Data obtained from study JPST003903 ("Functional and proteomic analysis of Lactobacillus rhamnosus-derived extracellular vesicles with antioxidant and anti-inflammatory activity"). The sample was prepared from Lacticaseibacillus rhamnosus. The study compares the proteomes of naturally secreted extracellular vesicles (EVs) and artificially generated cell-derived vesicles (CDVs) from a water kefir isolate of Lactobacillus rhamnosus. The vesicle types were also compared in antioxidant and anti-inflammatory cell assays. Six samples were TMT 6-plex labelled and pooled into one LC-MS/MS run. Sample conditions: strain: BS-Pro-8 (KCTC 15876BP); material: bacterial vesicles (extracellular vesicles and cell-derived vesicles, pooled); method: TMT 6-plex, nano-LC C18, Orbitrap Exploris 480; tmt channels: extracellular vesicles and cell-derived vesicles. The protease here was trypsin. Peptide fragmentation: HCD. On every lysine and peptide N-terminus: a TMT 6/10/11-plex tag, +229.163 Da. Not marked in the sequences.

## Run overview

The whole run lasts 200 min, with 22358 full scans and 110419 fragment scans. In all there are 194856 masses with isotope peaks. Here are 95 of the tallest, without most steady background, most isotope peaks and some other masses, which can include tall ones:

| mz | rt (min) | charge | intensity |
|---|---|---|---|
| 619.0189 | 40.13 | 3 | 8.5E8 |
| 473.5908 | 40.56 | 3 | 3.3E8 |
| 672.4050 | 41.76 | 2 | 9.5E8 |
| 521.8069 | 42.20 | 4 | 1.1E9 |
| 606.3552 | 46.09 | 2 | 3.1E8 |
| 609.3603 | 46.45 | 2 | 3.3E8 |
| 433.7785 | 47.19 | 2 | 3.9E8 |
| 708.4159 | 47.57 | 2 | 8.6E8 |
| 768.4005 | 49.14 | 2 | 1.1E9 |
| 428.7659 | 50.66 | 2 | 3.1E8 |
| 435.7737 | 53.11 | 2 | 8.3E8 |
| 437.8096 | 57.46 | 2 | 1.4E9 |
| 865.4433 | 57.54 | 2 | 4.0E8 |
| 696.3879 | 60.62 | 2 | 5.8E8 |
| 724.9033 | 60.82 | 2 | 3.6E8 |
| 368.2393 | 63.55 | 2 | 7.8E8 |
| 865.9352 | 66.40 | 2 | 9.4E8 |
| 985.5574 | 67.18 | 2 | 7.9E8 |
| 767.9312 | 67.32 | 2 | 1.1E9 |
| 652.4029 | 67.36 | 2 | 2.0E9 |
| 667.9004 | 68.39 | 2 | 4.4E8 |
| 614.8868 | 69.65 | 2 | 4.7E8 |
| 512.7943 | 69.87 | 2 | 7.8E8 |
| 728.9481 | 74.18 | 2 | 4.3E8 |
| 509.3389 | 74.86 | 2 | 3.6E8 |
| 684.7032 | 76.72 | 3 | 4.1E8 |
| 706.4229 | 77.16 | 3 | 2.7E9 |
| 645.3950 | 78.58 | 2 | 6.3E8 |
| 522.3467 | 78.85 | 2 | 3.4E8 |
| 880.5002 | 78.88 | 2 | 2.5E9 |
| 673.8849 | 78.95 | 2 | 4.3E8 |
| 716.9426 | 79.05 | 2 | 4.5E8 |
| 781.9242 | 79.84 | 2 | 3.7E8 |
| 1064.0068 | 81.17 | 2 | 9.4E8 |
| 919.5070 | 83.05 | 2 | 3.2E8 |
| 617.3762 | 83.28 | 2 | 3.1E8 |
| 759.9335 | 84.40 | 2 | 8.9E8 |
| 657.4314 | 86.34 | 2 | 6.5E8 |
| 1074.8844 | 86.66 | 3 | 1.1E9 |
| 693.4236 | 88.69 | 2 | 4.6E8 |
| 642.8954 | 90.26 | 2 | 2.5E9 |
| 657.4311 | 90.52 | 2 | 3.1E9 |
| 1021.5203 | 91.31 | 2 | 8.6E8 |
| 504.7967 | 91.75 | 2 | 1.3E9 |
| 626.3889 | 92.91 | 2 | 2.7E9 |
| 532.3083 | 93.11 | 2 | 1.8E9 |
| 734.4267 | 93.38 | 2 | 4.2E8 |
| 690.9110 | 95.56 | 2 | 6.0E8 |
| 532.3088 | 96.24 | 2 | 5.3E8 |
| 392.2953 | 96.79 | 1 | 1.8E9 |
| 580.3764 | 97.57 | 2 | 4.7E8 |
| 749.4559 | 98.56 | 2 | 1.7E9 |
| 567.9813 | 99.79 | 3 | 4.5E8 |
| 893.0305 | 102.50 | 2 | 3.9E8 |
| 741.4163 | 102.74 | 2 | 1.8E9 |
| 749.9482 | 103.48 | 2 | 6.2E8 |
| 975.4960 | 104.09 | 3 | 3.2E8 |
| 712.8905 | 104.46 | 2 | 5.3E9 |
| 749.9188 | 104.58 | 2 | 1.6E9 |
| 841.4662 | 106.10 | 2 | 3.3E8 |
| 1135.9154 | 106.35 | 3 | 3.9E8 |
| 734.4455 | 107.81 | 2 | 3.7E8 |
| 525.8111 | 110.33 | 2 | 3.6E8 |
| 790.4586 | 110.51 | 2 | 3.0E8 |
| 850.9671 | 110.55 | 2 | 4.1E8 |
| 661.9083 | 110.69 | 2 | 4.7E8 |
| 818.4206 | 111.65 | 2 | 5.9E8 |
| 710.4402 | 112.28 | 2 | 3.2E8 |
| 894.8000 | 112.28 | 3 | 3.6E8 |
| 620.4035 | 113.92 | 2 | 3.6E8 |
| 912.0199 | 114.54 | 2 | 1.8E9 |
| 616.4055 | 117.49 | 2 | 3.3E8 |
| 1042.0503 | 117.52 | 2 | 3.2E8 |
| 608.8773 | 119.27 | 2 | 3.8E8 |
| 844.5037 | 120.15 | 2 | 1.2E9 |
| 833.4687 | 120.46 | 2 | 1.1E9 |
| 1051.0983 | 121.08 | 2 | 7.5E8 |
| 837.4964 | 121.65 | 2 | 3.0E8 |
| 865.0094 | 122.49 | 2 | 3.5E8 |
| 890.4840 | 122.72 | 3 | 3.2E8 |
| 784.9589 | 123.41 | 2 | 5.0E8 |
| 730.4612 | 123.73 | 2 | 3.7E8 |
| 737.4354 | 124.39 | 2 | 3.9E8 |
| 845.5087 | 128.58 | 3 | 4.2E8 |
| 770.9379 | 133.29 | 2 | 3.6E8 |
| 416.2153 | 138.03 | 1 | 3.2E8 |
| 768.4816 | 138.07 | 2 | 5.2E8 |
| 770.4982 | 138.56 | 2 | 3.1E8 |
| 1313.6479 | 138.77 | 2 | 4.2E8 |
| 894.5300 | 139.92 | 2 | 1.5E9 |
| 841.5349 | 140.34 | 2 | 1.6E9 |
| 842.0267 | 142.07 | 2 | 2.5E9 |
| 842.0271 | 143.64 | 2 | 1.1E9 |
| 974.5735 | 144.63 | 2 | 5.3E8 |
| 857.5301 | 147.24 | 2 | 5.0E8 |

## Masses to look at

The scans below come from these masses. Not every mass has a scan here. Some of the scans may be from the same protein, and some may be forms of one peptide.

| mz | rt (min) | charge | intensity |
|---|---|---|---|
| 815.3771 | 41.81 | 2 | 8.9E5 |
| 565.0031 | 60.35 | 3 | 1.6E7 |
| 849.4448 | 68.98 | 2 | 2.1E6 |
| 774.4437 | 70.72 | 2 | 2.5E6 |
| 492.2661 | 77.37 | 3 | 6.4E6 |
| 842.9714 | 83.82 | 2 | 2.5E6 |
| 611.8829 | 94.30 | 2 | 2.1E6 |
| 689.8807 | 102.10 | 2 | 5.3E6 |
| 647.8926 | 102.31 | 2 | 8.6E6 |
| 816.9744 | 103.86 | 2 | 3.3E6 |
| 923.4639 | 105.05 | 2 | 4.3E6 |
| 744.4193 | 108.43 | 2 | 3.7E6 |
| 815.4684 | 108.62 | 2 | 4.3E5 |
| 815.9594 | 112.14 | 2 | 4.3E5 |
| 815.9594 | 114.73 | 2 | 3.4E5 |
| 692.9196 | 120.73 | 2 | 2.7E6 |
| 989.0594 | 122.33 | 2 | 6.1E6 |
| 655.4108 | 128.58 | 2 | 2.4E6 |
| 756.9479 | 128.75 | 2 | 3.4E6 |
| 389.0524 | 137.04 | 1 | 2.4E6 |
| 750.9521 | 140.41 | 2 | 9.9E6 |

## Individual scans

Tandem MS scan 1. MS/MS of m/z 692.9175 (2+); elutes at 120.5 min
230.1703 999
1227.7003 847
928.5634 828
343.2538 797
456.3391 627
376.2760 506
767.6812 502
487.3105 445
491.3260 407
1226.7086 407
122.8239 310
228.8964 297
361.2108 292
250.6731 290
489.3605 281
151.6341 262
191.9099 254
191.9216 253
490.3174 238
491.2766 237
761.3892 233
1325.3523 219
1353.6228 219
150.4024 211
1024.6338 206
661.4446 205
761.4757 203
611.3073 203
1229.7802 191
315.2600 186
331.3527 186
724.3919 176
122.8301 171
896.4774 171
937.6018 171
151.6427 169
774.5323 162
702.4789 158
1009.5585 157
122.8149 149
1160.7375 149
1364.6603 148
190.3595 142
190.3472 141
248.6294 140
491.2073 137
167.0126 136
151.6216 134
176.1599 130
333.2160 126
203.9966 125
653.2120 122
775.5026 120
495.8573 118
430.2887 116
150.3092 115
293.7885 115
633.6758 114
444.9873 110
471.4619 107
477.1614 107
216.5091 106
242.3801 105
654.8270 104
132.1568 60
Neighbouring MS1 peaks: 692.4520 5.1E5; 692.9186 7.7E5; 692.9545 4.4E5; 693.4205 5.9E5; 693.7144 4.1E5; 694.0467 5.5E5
Fragment matches: {"376.28": "y1 +K", "489.36": "y2 +L", "661.44": "y4 +TA", "774.53": "y5 +L", "937.60": "y6 +Y", "1024.63": "y7 +S", "361.21": "b1 +M", "611.31": "b3 +SY", "724.39": "b4 +L", "896.48": "b6 +TA", "1009.56": "b7 +L", "333.22": "a1", "230.17": "tag ion"}
Putative peptide: MSYLTALK 99%

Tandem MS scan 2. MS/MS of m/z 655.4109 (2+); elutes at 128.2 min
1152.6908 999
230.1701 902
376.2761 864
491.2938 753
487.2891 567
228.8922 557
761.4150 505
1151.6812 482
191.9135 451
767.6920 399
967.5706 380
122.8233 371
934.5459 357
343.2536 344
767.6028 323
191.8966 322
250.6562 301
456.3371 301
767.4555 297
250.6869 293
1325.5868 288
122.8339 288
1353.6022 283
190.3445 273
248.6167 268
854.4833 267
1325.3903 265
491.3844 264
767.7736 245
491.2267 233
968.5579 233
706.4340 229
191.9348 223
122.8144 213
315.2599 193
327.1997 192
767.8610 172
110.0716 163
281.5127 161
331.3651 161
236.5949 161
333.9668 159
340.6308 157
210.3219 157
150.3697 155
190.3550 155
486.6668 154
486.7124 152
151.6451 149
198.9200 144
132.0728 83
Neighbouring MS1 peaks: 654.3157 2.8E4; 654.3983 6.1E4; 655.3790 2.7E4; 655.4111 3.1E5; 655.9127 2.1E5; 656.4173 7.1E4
Fragment matches: {"376.28": "y1 +K", "491.29": "y2 +D", "767.46": "y4 +YL", "854.48": "y5 +S", "967.57": "y6 +L", "343.25": "b1 +I", "456.34": "b2 +L", "706.43": "b4 +SY", "934.55": "b6 +LD", "315.26": "a1", "230.17": "tag ion"}
Putative peptide: ILSYLDK 95%

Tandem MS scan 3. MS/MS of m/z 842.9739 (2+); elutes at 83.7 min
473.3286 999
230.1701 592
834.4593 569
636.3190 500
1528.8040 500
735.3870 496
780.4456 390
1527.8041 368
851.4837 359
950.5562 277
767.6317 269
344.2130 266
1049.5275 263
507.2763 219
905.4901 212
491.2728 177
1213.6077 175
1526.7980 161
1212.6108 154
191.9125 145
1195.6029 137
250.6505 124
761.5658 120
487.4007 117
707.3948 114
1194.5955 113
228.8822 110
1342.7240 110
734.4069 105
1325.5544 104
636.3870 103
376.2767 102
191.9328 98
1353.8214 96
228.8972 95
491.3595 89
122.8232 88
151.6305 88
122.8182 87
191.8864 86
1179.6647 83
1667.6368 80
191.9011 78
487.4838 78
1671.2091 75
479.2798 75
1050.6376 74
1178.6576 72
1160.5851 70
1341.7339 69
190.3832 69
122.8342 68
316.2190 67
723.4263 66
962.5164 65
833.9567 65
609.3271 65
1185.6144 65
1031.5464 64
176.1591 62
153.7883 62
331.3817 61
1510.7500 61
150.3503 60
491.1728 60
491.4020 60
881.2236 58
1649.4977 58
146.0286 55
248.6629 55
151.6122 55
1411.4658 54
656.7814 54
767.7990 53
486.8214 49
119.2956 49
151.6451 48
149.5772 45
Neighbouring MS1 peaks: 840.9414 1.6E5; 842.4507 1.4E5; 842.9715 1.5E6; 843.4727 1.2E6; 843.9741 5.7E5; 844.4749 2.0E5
Fragment matches: {"376.28": "y1 +K", "473.33": "y2 +P", "636.39": "y3 +Y", "723.43": "y4 +S", "780.45": "y5 +G", "851.48": "y6 +A", "950.56": "y7 +V", "1178.66": "y9 +EV", "1341.73": "y10 +Y", "344.21": "b1 +N", "507.28": "b2 +Y", "636.32": "b3 +E", "735.39": "b4 +V", "834.46": "b5 +V", "905.49": "b6 +A", "962.52": "b7 +G", "1212.61": "b9 +SY", "1031.55": "b8-H2O", "1194.60": "b9-H2O", "316.22": "a1", "479.28": "a2", "707.39": "a4", "833.96": "precursor-H2O²⁺", "230.17": "tag ion", "1179.66": "y9 iso1", "1195.60": "b9-H2O iso1", "1213.61": "b9 iso1"}
Putative peptide: NYEVVAGSYPK 99%

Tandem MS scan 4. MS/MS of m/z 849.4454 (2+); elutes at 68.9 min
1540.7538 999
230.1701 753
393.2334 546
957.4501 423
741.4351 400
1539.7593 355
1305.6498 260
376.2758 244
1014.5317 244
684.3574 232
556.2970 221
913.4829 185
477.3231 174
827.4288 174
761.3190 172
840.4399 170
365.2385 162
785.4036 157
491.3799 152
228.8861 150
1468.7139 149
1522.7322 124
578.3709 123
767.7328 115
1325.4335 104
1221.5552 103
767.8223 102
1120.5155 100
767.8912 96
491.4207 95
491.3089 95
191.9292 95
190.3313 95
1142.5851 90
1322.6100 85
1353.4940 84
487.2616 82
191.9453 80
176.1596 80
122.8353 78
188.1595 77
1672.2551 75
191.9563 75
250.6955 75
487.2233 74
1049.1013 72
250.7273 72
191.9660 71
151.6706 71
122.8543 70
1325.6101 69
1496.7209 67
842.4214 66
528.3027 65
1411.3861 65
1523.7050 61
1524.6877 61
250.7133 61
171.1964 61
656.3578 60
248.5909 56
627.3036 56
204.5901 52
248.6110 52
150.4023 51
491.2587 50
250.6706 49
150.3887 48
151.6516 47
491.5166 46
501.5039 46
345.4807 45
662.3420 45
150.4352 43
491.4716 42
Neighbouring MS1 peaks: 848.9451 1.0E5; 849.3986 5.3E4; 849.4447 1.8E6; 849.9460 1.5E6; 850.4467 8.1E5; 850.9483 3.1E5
Fragment matches: {"376.28": "y1 +K", "477.32": "y2 +T", "578.37": "y3 +T", "741.44": "y4 +Y", "913.48": "y6 +GD", "1014.53": "y7 +T", "1142.59": "y8 +Q", "1305.65": "y9 +Y", "393.23": "b1 +Y", "556.30": "b2 +Y", "684.36": "b3 +Q", "785.40": "b4 +T", "842.42": "b5 +G", "957.45": "b6 +D", "1120.52": "b7 +Y", "1221.56": "b8 +T", "1322.61": "b9 +T", "365.24": "a1", "528.30": "a2", "656.36": "a3", "840.44": "precursor-H2O²⁺", "230.17": "tag ion"}
Putative peptide: YYQTGDYTTK 99%

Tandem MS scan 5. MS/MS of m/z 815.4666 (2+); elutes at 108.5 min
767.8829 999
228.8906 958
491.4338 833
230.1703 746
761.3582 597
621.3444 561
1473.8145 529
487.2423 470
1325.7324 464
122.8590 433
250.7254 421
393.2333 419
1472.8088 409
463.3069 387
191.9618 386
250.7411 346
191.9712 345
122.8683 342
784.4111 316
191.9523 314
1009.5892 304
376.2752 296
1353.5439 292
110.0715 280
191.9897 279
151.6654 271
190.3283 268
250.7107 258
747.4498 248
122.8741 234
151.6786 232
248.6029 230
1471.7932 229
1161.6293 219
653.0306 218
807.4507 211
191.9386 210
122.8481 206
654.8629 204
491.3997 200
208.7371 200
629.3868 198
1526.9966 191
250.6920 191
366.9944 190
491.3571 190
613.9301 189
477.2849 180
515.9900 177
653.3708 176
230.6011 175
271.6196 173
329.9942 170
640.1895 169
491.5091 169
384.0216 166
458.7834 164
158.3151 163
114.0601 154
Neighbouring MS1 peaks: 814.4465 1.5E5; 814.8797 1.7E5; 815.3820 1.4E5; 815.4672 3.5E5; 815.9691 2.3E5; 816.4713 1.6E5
Fragment matches: {"376.28": "y1 +K", "463.31": "y2 +S", "747.45": "y5 +NGI", "1009.59": "y7 +YV", "393.23": "b1 +Y", "621.34": "b3 +ID", "784.41": "b4 +Y", "230.17": "tag ion"}
Putative peptide: YIDYVNGISK 85%

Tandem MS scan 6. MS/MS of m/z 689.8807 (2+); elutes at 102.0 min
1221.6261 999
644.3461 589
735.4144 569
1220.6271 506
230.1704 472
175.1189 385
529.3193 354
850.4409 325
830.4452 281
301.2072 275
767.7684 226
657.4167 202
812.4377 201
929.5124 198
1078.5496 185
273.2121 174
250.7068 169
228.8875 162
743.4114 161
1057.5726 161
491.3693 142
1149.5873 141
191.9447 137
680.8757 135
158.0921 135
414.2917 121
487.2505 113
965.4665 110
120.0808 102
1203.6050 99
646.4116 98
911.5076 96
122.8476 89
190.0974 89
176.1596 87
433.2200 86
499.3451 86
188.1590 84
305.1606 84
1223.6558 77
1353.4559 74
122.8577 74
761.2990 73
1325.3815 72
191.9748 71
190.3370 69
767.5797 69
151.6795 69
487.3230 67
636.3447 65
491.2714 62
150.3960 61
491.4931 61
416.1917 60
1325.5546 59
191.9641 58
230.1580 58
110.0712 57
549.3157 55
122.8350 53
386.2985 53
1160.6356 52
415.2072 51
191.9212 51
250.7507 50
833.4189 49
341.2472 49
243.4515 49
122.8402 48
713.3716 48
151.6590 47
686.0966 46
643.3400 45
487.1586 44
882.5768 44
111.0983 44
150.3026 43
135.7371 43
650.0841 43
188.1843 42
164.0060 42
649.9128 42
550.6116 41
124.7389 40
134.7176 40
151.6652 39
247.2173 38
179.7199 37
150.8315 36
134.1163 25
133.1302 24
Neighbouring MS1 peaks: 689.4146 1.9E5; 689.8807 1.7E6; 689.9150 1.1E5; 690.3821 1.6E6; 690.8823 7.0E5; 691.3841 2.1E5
Fragment matches: {"175.12": "y1 +R", "549.32": "y4 +VQF", "636.34": "y5 +S", "735.41": "y6 +V", "850.44": "y7 +D", "965.47": "y8 +D", "1078.55": "y9 +L", "301.21": "b1 +A", "414.29": "b2 +L", "529.32": "b3 +D", "644.35": "b4 +D", "743.41": "b5 +V", "830.45": "b6 +S", "929.51": "b7 +V", "1057.57": "b8 +Q", "158.09": "y1-NH3", "305.16": "y2-NH3", "433.22": "y3-NH3", "833.42": "y7-NH3", "812.44": "b6-H2O", "911.51": "b7-H2O", "273.21": "a1", "386.30": "a2", "680.88": "precursor-H2O²⁺", "120.08": "Imm-F", "230.17": "tag ion"}
Putative peptide: ALDDVSVQFR 99%

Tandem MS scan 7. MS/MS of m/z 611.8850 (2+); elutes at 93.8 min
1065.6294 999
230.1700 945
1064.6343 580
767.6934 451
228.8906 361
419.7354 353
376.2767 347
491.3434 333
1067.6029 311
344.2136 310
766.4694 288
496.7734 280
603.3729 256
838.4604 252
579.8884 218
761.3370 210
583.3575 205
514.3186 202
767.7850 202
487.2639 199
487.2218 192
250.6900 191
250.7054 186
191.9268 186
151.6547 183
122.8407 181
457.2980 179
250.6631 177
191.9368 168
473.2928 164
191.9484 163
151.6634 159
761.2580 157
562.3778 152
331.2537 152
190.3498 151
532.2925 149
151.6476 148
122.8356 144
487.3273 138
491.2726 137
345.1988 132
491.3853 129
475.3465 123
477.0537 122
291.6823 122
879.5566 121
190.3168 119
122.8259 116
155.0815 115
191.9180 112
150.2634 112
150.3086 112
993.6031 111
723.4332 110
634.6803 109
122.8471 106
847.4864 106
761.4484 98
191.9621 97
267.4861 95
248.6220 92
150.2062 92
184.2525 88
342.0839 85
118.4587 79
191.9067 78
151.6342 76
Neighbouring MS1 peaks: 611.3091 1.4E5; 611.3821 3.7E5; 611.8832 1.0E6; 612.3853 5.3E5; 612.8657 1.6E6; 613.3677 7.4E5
Fragment matches: {"376.28": "y1 +K", "475.35": "y2 +V", "562.38": "y3 +S", "766.47": "y5 +GF", "879.56": "y6 +L", "344.21": "b1 +N", "457.30": "b2 +L", "514.32": "b3 +G", "847.49": "b6 +FSV", "603.37": "precursor-NH3²⁺", "230.17": "tag ion"}
Putative peptide: NLGFSVK 99%

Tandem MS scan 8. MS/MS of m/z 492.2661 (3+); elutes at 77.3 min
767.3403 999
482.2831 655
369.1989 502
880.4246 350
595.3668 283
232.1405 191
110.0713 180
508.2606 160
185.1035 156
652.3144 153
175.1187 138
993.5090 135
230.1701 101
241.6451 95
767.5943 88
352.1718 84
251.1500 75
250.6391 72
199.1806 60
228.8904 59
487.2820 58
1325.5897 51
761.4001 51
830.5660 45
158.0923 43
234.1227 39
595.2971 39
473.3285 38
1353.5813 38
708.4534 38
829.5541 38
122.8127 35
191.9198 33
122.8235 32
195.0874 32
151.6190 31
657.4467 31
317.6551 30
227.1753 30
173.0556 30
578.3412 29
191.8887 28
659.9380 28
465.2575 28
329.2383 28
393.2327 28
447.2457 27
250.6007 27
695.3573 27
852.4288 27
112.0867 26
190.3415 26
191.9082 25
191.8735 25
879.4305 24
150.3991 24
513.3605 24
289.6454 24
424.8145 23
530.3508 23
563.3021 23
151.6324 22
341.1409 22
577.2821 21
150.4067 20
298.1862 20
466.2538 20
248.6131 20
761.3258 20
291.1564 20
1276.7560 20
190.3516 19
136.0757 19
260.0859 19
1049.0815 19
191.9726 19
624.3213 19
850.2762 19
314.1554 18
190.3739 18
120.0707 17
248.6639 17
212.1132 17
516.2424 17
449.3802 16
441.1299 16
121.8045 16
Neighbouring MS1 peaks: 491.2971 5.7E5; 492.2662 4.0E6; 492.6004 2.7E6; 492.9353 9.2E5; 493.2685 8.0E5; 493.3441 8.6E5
Fragment matches: {"175.12": "y1 +R", "232.14": "y2 +G", "369.20": "y3 +H", "185.10": "y3²⁺", "482.28": "y4 +L", "241.65": "y4²⁺", "595.37": "y5 +L", "298.19": "y5²⁺", "708.45": "y6 +L", "393.23": "b1 +Y", "508.26": "b2 +D", "595.30": "b3 +S", "652.31": "b4 +G", "767.34": "b5 +D", "880.42": "b6 +L", "993.51": "b7 +L", "158.09": "y1-NH3", "352.17": "y3-NH3", "465.26": "y4-NH3", "578.34": "y5-NH3", "577.28": "b3-H2O", "624.32": "a4", "852.43": "a6", "173.06": "internal-GD", "195.09": "internal-HG", "199.18": "internal-LL-CO", "227.18": "internal-LL", "251.15": "internal-LH", "260.09": "internal-DSG", "110.07": "Imm-H", "112.09": "Imm-R-NH3", "136.08": "Imm-Y", "230.17": "tag ion"}
Putative peptide: YDSGDLLLHGR 99%

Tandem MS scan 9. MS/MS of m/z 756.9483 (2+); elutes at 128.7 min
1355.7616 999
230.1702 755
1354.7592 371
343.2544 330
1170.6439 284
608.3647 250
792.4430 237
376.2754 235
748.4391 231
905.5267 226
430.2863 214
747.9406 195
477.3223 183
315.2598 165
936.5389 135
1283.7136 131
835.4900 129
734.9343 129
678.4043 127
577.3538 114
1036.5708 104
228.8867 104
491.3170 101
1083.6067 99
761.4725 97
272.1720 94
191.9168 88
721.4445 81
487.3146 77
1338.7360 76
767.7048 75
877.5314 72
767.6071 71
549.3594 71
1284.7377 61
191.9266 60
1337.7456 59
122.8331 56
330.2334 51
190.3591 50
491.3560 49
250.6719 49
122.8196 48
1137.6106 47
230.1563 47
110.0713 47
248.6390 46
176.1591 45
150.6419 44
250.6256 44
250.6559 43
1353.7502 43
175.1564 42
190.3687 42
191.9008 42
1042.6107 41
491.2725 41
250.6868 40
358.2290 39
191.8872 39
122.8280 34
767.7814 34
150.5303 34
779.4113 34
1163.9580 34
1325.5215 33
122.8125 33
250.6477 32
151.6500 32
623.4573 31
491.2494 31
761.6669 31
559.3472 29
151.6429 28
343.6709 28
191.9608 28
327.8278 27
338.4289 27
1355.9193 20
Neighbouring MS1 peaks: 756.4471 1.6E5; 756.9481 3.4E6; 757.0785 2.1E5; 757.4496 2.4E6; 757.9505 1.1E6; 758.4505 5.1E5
Fragment matches: {"376.28": "y1 +K", "477.32": "y2 +T", "608.36": "y3 +M", "721.44": "y4 +I", "835.49": "y5 +N", "936.54": "y6 +T", "1083.61": "y7 +F", "1170.64": "y8 +S", "343.25": "b1 +L", "430.29": "b2 +S", "577.35": "b3 +F", "678.40": "b4 +T", "792.44": "b5 +N", "905.53": "b6 +I", "1036.57": "b7 +M", "1137.61": "b8 +T", "559.35": "b3-H2O", "315.26": "a1", "549.36": "a3", "877.53": "a6", "747.94": "precursor-H2O²⁺", "748.44": "precursor-NH3²⁺", "230.17": "tag ion"}
Putative peptide: LSFTNIMTK 99%

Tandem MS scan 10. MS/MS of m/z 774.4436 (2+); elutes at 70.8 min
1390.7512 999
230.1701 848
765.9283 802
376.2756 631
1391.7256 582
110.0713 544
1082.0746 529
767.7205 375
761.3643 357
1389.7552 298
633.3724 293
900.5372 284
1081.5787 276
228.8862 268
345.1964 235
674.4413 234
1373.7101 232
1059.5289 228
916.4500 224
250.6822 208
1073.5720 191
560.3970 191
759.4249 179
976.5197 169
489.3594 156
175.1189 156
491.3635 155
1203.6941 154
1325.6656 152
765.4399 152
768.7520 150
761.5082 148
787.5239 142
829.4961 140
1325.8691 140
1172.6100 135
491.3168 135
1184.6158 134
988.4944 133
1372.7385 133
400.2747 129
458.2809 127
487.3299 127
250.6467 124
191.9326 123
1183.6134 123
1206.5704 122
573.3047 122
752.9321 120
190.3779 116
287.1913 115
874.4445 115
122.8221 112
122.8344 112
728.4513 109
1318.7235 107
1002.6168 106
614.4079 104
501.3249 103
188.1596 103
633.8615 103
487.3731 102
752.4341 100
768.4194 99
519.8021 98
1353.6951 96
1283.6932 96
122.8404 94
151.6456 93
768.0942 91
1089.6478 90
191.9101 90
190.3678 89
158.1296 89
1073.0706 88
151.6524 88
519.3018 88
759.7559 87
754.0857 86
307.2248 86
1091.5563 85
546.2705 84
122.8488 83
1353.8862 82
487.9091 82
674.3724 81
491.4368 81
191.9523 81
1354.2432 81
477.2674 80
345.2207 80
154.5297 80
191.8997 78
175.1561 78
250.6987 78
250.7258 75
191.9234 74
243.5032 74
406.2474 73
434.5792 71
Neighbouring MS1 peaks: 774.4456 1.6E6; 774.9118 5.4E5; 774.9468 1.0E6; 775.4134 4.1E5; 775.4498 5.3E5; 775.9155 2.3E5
Fragment matches: {"376.28": "y1 +K", "489.36": "y2 +L", "560.40": "y3 +A", "674.44": "y4 +N", "787.52": "y5 +I", "1002.62": "y7 +TN", "1089.65": "y8 +S", "1203.69": "y9 +N", "345.20": "b1 +D", "546.27": "b3 +NS", "761.36": "b5 +TN", "874.44": "b6 +I", "988.49": "b7 +N", "1059.53": "b8 +A", "1172.61": "b9 +L", "765.44": "precursor-H2O²⁺", "765.93": "precursor-NH3²⁺", "230.17": "tag ion"}
Putative peptide: DNSTNINALK 99%
Apparently also in the isolation window: GITINTAHVEYETEKR (3+, m/z 773.76): y1 175.12, b2 400.27, b3 501.32, b4 614.41, b5 728.45, b6 829.50, b7 900.54, y7 1183.61

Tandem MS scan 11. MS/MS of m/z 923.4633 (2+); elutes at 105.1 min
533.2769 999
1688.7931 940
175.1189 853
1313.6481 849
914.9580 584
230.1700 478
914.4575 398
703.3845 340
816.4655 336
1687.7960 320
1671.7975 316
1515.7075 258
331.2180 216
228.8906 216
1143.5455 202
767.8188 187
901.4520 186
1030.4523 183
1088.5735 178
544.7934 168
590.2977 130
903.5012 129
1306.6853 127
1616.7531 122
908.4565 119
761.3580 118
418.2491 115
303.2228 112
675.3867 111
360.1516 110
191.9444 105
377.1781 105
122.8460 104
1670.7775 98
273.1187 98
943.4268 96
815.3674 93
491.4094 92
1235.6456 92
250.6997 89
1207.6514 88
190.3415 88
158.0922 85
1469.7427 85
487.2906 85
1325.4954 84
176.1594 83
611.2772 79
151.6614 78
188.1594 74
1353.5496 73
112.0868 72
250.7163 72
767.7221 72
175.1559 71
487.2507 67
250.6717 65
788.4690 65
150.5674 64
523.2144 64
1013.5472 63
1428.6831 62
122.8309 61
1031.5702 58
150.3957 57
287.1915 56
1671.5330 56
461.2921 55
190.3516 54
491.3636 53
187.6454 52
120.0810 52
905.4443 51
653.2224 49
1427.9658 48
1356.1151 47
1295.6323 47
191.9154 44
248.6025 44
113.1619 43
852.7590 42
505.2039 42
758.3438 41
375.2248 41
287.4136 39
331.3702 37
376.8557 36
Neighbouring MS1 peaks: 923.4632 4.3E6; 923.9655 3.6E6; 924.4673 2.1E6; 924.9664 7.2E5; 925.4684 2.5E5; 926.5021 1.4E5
Fragment matches: {"175.12": "y1 +R", "377.18": "y3 +SD", "611.28": "y5 +AY", "758.34": "y6 +F", "815.37": "y7 +G", "943.43": "y8 +Q", "1030.45": "y9 +S", "1143.55": "y10 +L", "1313.65": "y12 +GL", "1428.68": "y13 +D", "1515.71": "y14 +S", "331.22": "b1 +T", "418.25": "b2 +S", "533.28": "b3 +D", "590.30": "b4 +G", "703.38": "b5 +L", "816.47": "b6 +L", "903.50": "b7 +S", "1088.57": "b9 +QG", "1235.65": "b10 +F", "1306.69": "b11 +A", "1469.74": "b12 +Y", "1671.80": "b14 +SD", "158.09": "y1-NH3", "273.12": "y2-NH3", "360.15": "y3-NH3", "523.21": "y4-NH3", "1295.63": "y12-H2O", "1013.55": "b8-H2O", "303.22": "a1", "675.39": "a5", "788.47": "a6", "1207.65": "a10", "914.46": "precursor-H2O²⁺", "914.96": "precursor-NH3²⁺", "112.09": "Imm-R-NH3", "120.08": "Imm-F", "230.17": "tag ion"}
Putative peptide: TSDGLLSQGFAYSDR 99%

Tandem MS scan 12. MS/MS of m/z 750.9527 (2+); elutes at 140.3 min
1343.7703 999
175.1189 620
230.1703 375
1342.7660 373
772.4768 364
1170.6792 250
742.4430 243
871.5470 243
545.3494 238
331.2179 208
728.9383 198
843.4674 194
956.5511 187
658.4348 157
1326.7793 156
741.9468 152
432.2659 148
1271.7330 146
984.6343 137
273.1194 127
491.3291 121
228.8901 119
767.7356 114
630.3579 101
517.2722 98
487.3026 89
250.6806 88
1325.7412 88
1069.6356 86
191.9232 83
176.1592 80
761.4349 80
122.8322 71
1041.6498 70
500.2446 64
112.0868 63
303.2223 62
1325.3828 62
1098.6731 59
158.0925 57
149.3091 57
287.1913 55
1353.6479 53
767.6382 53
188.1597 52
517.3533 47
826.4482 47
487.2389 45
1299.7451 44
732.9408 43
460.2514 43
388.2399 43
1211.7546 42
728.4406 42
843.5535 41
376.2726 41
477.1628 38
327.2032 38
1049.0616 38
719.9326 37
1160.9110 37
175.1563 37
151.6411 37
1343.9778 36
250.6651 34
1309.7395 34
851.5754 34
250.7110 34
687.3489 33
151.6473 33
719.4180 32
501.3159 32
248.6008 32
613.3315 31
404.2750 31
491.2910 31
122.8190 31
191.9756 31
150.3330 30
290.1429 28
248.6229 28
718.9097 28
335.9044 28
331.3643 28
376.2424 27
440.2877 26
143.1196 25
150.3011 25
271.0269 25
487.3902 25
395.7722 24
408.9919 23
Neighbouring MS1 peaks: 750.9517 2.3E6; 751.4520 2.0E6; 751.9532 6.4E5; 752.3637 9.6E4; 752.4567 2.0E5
Fragment matches: {"175.12": "y1 +R", "290.14": "y2 +D", "460.25": "y4 +GL", "517.27": "y5 +G", "630.36": "y6 +I", "843.47": "y8 +NV", "956.55": "y9 +L", "1069.64": "y10 +L", "1170.68": "y11 +T", "331.22": "b1 +T", "432.27": "b2 +T", "545.35": "b3 +L", "658.43": "b4 +L", "772.48": "b5 +N", "871.55": "b6 +V", "984.63": "b7 +I", "1041.65": "b8 +G", "1098.67": "b9 +G", "1211.75": "b10 +L", "1326.78": "b11 +D", "158.09": "y1-NH3", "273.12": "y2-NH3", "500.24": "y5-NH3", "613.33": "y6-NH3", "826.45": "y8-NH3", "303.22": "a1", "404.28": "a2", "517.35": "a3", "843.55": "a6", "741.95": "precursor-H2O²⁺", "742.44": "precursor-NH3²⁺", "327.20": "internal-LNV", "440.29": "internal-LLNV", "112.09": "Imm-R-NH3", "230.17": "tag ion"}
Putative peptide: TTLLNVIGGLDR 99%

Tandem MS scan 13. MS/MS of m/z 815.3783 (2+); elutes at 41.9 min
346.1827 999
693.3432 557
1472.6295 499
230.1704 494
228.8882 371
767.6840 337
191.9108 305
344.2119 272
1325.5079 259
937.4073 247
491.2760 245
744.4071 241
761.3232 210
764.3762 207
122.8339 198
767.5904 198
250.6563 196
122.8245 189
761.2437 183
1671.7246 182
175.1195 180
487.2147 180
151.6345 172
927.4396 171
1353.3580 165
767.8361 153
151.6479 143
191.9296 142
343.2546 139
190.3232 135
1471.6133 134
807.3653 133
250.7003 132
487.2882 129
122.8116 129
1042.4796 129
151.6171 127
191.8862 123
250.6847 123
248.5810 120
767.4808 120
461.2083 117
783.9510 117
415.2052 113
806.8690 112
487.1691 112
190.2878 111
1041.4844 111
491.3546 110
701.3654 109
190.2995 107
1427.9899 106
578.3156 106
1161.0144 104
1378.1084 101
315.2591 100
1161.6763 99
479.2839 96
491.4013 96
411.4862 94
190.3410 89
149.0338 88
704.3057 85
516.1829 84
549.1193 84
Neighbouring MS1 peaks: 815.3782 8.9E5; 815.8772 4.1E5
Fragment matches: {"175.12": "y1 +R", "346.18": "y3 +GN", "461.21": "y4 +N(+0.98)", "937.41": "y8", "344.21": "b1 +N", "578.32": "b3 +YA", "693.34": "b4 +D", "764.38": "b5 +A", "927.44": "b6 +Y", "1041.48": "b7 +N", "479.28": "a2", "806.87": "precursor-NH3²⁺", "230.17": "tag ion", "807.37": "precursor-NH3²⁺ iso1", "1042.48": "b7 iso1"}
Putative peptide: NYADAYNQN(+0.98)GNR 90%

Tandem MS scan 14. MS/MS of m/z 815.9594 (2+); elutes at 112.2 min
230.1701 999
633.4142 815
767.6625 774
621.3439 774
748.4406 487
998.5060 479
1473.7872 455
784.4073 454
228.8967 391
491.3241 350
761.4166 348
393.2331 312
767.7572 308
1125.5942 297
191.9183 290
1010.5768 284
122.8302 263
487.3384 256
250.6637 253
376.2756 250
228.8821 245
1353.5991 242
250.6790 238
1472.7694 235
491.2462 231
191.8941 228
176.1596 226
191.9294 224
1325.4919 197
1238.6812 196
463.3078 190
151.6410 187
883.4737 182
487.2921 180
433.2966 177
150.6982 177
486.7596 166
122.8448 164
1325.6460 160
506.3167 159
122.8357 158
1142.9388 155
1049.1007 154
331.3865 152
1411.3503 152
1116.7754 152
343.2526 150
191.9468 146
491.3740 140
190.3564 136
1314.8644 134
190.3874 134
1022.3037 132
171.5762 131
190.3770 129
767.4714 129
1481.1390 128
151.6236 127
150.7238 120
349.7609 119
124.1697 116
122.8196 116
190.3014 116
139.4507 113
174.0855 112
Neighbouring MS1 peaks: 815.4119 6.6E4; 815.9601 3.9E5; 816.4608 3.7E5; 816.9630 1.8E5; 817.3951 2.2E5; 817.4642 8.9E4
Against scan 5, the neutral mass is about 0.99 Da heavier. Recurring here: that scan's b1, b3, b4, y1 and y2. Moved by the same mass: scan 5's y5 to 748.44, y7 to 1010.58.
Fragment matches: {"376.28": "y1 +K", "463.31": "y2 +S", "633.41": "y4 +GI", "748.44": "y5 +N(+0.98)", "1010.58": "y7 +YV", "1125.59": "y8 +D", "1238.68": "y9 +I", "393.23": "b1 +Y", "506.32": "b2 +I", "621.34": "b3 +D", "784.41": "b4 +Y", "883.47": "b5 +V", "998.51": "b6 +N(+0.98)", "491.25": "internal-IDYV", "230.17": "tag ion"}
Putative peptide: YIDYVN(+0.98)GISK 99%

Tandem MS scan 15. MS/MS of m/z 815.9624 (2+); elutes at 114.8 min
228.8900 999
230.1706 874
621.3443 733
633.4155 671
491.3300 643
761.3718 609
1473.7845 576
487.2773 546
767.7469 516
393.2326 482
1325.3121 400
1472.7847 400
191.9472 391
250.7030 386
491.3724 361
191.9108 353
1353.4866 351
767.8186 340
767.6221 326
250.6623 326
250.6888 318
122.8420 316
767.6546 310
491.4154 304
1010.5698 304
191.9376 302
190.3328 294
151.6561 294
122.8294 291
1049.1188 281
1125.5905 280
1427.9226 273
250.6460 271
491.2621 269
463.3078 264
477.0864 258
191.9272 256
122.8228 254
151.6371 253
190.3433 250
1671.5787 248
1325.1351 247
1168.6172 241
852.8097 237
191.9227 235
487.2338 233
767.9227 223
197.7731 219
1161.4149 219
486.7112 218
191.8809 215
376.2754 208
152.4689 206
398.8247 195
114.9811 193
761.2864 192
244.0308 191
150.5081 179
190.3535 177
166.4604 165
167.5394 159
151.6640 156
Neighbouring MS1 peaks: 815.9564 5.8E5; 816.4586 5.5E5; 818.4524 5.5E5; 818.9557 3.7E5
Same precursor as scan 14, but 3 min later. Recurring here: scan 14's b1, b3, y1, y2, y4, y7 and y8.
Fragment matches: {"376.28": "y1 +K", "463.31": "y2 +S", "633.42": "y4 +GI", "1010.57": "y7 +YVN(+0.98)", "1125.59": "y8 +D", "393.23": "b1 +Y", "621.34": "b3 +ID", "1168.62": "b8", "230.17": "tag ion"}
Putative peptide: YIDYVN(+0.98)GISK 98%

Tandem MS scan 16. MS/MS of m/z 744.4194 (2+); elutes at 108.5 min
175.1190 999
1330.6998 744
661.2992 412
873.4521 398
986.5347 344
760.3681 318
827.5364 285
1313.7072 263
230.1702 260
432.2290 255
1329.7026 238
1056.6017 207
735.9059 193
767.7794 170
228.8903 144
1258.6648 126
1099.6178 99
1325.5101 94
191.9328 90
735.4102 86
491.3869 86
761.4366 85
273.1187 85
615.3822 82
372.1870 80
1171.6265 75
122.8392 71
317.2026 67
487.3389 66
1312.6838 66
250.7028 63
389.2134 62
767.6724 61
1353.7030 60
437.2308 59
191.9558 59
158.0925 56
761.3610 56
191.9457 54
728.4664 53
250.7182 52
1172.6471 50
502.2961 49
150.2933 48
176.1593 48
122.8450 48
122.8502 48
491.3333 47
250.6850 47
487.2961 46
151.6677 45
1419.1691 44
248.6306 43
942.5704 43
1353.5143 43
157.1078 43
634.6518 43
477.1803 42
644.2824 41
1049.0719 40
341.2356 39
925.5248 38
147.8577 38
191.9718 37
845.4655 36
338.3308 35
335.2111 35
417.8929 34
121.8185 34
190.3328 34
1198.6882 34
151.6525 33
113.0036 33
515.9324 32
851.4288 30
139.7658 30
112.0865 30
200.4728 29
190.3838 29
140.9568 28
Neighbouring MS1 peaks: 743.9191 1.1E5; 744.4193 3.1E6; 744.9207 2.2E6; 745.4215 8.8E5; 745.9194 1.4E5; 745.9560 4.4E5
Fragment matches: {"175.12": "y1 +R", "389.21": "y3 +VD", "502.30": "y4 +I", "615.38": "y5 +L", "728.47": "y6 +I", "827.54": "y7 +V", "942.57": "y8 +D", "1056.60": "y9 +N", "1171.63": "y10 +D", "317.20": "b1 +S", "432.23": "b2 +D", "661.30": "b4 +ND", "760.37": "b5 +V", "873.45": "b6 +I", "986.53": "b7 +L", "1099.62": "b8 +I", "1198.69": "b9 +V", "1313.71": "b10 +D", "157.11": "y1-H2O", "158.09": "y1-NH3", "273.12": "y2-NH3", "372.19": "y3-NH3", "735.41": "precursor-H2O²⁺", "735.91": "precursor-NH3²⁺", "112.09": "Imm-R-NH3", "230.17": "tag ion"}
Putative peptide: SDNDVILIVDR 99%

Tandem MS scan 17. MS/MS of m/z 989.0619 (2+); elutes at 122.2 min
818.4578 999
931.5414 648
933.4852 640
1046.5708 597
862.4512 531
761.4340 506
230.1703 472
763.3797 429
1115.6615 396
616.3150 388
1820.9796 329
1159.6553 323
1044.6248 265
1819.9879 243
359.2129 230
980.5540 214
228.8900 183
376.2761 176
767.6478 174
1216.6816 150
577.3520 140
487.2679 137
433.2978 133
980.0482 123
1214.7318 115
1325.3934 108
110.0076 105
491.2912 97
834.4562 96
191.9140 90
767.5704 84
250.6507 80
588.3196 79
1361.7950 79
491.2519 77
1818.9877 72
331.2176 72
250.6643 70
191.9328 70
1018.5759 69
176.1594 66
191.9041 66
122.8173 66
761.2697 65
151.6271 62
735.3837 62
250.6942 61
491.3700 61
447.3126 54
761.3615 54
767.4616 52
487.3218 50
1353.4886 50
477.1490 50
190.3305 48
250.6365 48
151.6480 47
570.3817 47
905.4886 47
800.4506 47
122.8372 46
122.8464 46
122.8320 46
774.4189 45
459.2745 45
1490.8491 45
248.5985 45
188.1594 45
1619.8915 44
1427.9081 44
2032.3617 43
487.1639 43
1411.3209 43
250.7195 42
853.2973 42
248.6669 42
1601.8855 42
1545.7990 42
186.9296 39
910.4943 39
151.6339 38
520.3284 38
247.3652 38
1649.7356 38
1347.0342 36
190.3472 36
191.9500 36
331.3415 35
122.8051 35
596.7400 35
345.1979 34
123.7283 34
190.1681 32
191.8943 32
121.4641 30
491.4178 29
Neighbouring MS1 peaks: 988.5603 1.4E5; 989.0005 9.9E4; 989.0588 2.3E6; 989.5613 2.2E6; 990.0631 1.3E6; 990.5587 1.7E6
Fragment matches: {"376.28": "y1 +K", "433.30": "y2 +G", "520.33": "y3 +S", "577.35": "y4 +G", "761.43": "y6 +PS", "818.46": "y7 +G", "931.54": "y8 +L", "1044.62": "y9 +I", "1115.66": "y10 +A", "1214.73": "y11 +V", "1361.80": "y12 +F", "1490.85": "y13 +E", "359.21": "b1 +E", "487.27": "b2 +Q", "616.32": "b3 +E", "763.38": "b4 +F", "862.45": "b5 +V", "933.49": "b6 +A", "1046.57": "b7 +I", "1159.66": "b8 +L", "1216.68": "b9 +G", "800.45": "y7-H2O", "1601.89": "y14-NH3", "331.22": "a1", "459.27": "a2", "588.32": "a3", "735.38": "a4", "834.46": "a5", "905.49": "a6", "1018.58": "a7", "980.05": "precursor-H2O²⁺", "230.17": "tag ion", "980.55": "precursor-H2O²⁺ iso1"}
Putative peptide: EQEFVAILGPSGSGK 99%

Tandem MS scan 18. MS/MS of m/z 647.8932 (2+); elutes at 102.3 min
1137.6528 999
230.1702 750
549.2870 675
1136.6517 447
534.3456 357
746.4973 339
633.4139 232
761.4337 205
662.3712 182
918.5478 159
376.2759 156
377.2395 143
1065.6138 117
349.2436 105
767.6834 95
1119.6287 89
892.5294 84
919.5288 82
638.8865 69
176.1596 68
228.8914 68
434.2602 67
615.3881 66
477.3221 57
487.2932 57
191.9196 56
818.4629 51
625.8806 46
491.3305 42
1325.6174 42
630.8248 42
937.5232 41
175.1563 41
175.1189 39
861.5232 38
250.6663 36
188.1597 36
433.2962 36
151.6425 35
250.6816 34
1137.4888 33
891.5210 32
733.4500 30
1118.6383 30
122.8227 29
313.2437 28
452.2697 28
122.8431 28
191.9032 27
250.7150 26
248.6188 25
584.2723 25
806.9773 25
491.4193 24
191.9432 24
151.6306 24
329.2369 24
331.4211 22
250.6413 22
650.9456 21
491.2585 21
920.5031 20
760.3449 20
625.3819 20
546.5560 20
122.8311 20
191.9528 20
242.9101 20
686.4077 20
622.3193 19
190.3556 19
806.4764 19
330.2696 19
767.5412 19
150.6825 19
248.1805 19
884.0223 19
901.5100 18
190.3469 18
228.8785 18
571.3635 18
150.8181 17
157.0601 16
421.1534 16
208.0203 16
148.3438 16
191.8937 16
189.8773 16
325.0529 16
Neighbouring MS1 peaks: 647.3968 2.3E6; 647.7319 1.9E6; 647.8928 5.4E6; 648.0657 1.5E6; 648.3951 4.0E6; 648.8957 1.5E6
Fragment matches: {"376.28": "y1 +K", "477.32": "y2 +T", "534.35": "y3 +G", "633.41": "y4 +V", "746.50": "y5 +I", "861.52": "y6 +D", "918.55": "y7 +G", "377.24": "b1 +F", "434.26": "b2 +G", "549.29": "b3 +D", "662.37": "b4 +I", "761.43": "b5 +V", "818.46": "b6 +G", "349.24": "a1", "733.45": "a5", "638.89": "precursor-H2O²⁺", "230.17": "tag ion"}
Putative peptide: FGDIVGTK 99%

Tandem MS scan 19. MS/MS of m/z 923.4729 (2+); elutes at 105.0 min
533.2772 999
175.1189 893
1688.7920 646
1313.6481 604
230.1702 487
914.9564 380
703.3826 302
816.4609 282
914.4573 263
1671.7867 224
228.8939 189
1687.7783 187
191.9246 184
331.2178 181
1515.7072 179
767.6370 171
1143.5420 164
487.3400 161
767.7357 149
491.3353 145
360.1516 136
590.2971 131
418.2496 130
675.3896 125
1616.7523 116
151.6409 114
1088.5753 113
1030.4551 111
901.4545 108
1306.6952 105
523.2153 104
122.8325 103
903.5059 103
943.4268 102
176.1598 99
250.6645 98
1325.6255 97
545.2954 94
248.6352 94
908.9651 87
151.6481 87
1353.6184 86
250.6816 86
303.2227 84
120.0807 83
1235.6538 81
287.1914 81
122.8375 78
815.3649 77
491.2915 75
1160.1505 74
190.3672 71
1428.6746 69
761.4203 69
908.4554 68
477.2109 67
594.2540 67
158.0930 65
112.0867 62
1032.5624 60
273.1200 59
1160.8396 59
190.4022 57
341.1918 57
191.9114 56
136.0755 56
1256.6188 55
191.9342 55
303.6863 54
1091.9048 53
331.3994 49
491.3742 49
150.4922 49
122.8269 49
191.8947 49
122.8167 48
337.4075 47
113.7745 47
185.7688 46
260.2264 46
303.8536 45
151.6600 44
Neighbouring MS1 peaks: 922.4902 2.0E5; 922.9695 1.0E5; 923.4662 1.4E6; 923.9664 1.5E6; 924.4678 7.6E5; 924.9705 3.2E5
The same precursor as scan 11 and at about the same time. Recurring here: scan 11's y1, y7, y8, y9, y10, y12, y13 and y14.
Fragment matches: {"175.12": "y1 +R", "815.36": "y7", "943.43": "y8 +Q", "1030.46": "y9 +S", "1143.54": "y10 +L", "1256.62": "y11 +L", "1313.65": "y12 +G", "1428.67": "y13 +D", "1515.71": "y14 +S", "331.22": "b1 +T", "418.25": "b2 +S", "533.28": "b3 +D", "590.30": "b4 +G", "703.38": "b5 +L", "816.46": "b6 +L", "903.51": "b7 +S", "1088.58": "b9 +QG", "1235.65": "b10 +F", "1306.70": "b11 +A", "158.09": "y1-NH3", "273.12": "y2-NH3", "360.15": "y3-NH3", "523.22": "y4-NH3", "594.25": "y5-NH3", "303.22": "a1", "675.39": "a5", "914.46": "precursor-H2O²⁺", "914.96": "precursor-NH3²⁺", "112.09": "Imm-R-NH3", "120.08": "Imm-F", "136.08": "Imm-Y", "230.17": "tag ion"}
Putative peptide: TSDGLLSQGFAYSDR 90%

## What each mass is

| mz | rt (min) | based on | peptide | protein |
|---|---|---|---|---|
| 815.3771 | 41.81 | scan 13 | NYADAYNQN(+0.98)GNR | Sulfate ABC transporter ATP-binding protein (A0AAP8LWG0) |
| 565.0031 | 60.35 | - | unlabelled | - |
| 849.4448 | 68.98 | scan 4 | YYQTGDYTTK | Sulfate ABC transporter ATP-binding protein (A0AAP8LWG0) |
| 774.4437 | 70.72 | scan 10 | DNSTNINALK | Sulfate ABC transporter ATP-binding protein (A0AAP8LWG0) |
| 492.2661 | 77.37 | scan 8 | YDSGDLLLHGR | Sulfate ABC transporter ATP-binding protein (A0AAP8LWG0) |
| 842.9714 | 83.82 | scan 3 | NYEVVAGSYPK | Sulfate ABC transporter ATP-binding protein (A0AAP8LWG0) |
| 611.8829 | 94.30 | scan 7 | NLGFSVK | Sulfate ABC transporter ATP-binding protein (A0AAP8LWG0) |
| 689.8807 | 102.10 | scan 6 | ALDDVSVQFR | Sulfate ABC transporter ATP-binding protein (A0AAP8LWG0) |
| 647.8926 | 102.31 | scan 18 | FGDIVGTK | Sulfate ABC transporter ATP-binding protein (A0AAP8LWG0) |
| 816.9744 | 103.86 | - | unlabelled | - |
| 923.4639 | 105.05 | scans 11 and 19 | TSDGLLSQGFAYSDR | Sulfate ABC transporter ATP-binding protein (A0AAP8LWG0) |
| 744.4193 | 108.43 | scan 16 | SDNDVILIVDR | Sulfate ABC transporter ATP-binding protein (A0AAP8LWG0) |
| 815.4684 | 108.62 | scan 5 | YIDYVNGISK | Sulfate ABC transporter ATP-binding protein (A0AAP8LWG0) |
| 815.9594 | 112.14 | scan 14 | YIDYVN(+0.98)GISK | Sulfate ABC transporter ATP-binding protein (A0AAP8LWG0) |
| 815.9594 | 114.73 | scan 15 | YIDYVN(+0.98)GISK | Sulfate ABC transporter ATP-binding protein (A0AAP8LWG0) |
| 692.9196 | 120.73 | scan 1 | MSYLTALK | Sulfate ABC transporter ATP-binding protein (A0AAP8LWG0) |
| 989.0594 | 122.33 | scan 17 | EQEFVAILGPSGSGK | Sulfate ABC transporter ATP-binding protein (A0AAP8LWG0) |
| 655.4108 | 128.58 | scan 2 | ILSYLDK | Sulfate ABC transporter ATP-binding protein (A0AAP8LWG0) |
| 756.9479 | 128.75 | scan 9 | LSFTNIMTK | Sulfate ABC transporter ATP-binding protein (A0AAP8LWG0) |
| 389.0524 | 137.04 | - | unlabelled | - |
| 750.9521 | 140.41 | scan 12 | TTLLNVIGGLDR | Sulfate ABC transporter ATP-binding protein (A0AAP8LWG0) |

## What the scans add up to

- Scans 1, 2, 3, 4, 5, 6, 7, 8, 9, 10, 11, 12, 13, 14, 15, 16, 17, 18 and 19: 16 peptides of Sulfate ABC transporter ATP-binding protein (CYJ91_00095, A0AAP8LWG0). These scans cover residues 10-67, 241-257, 350-359, 424-462, 469-476, 499-510, 524-538 and 603-609 of its 772 residues.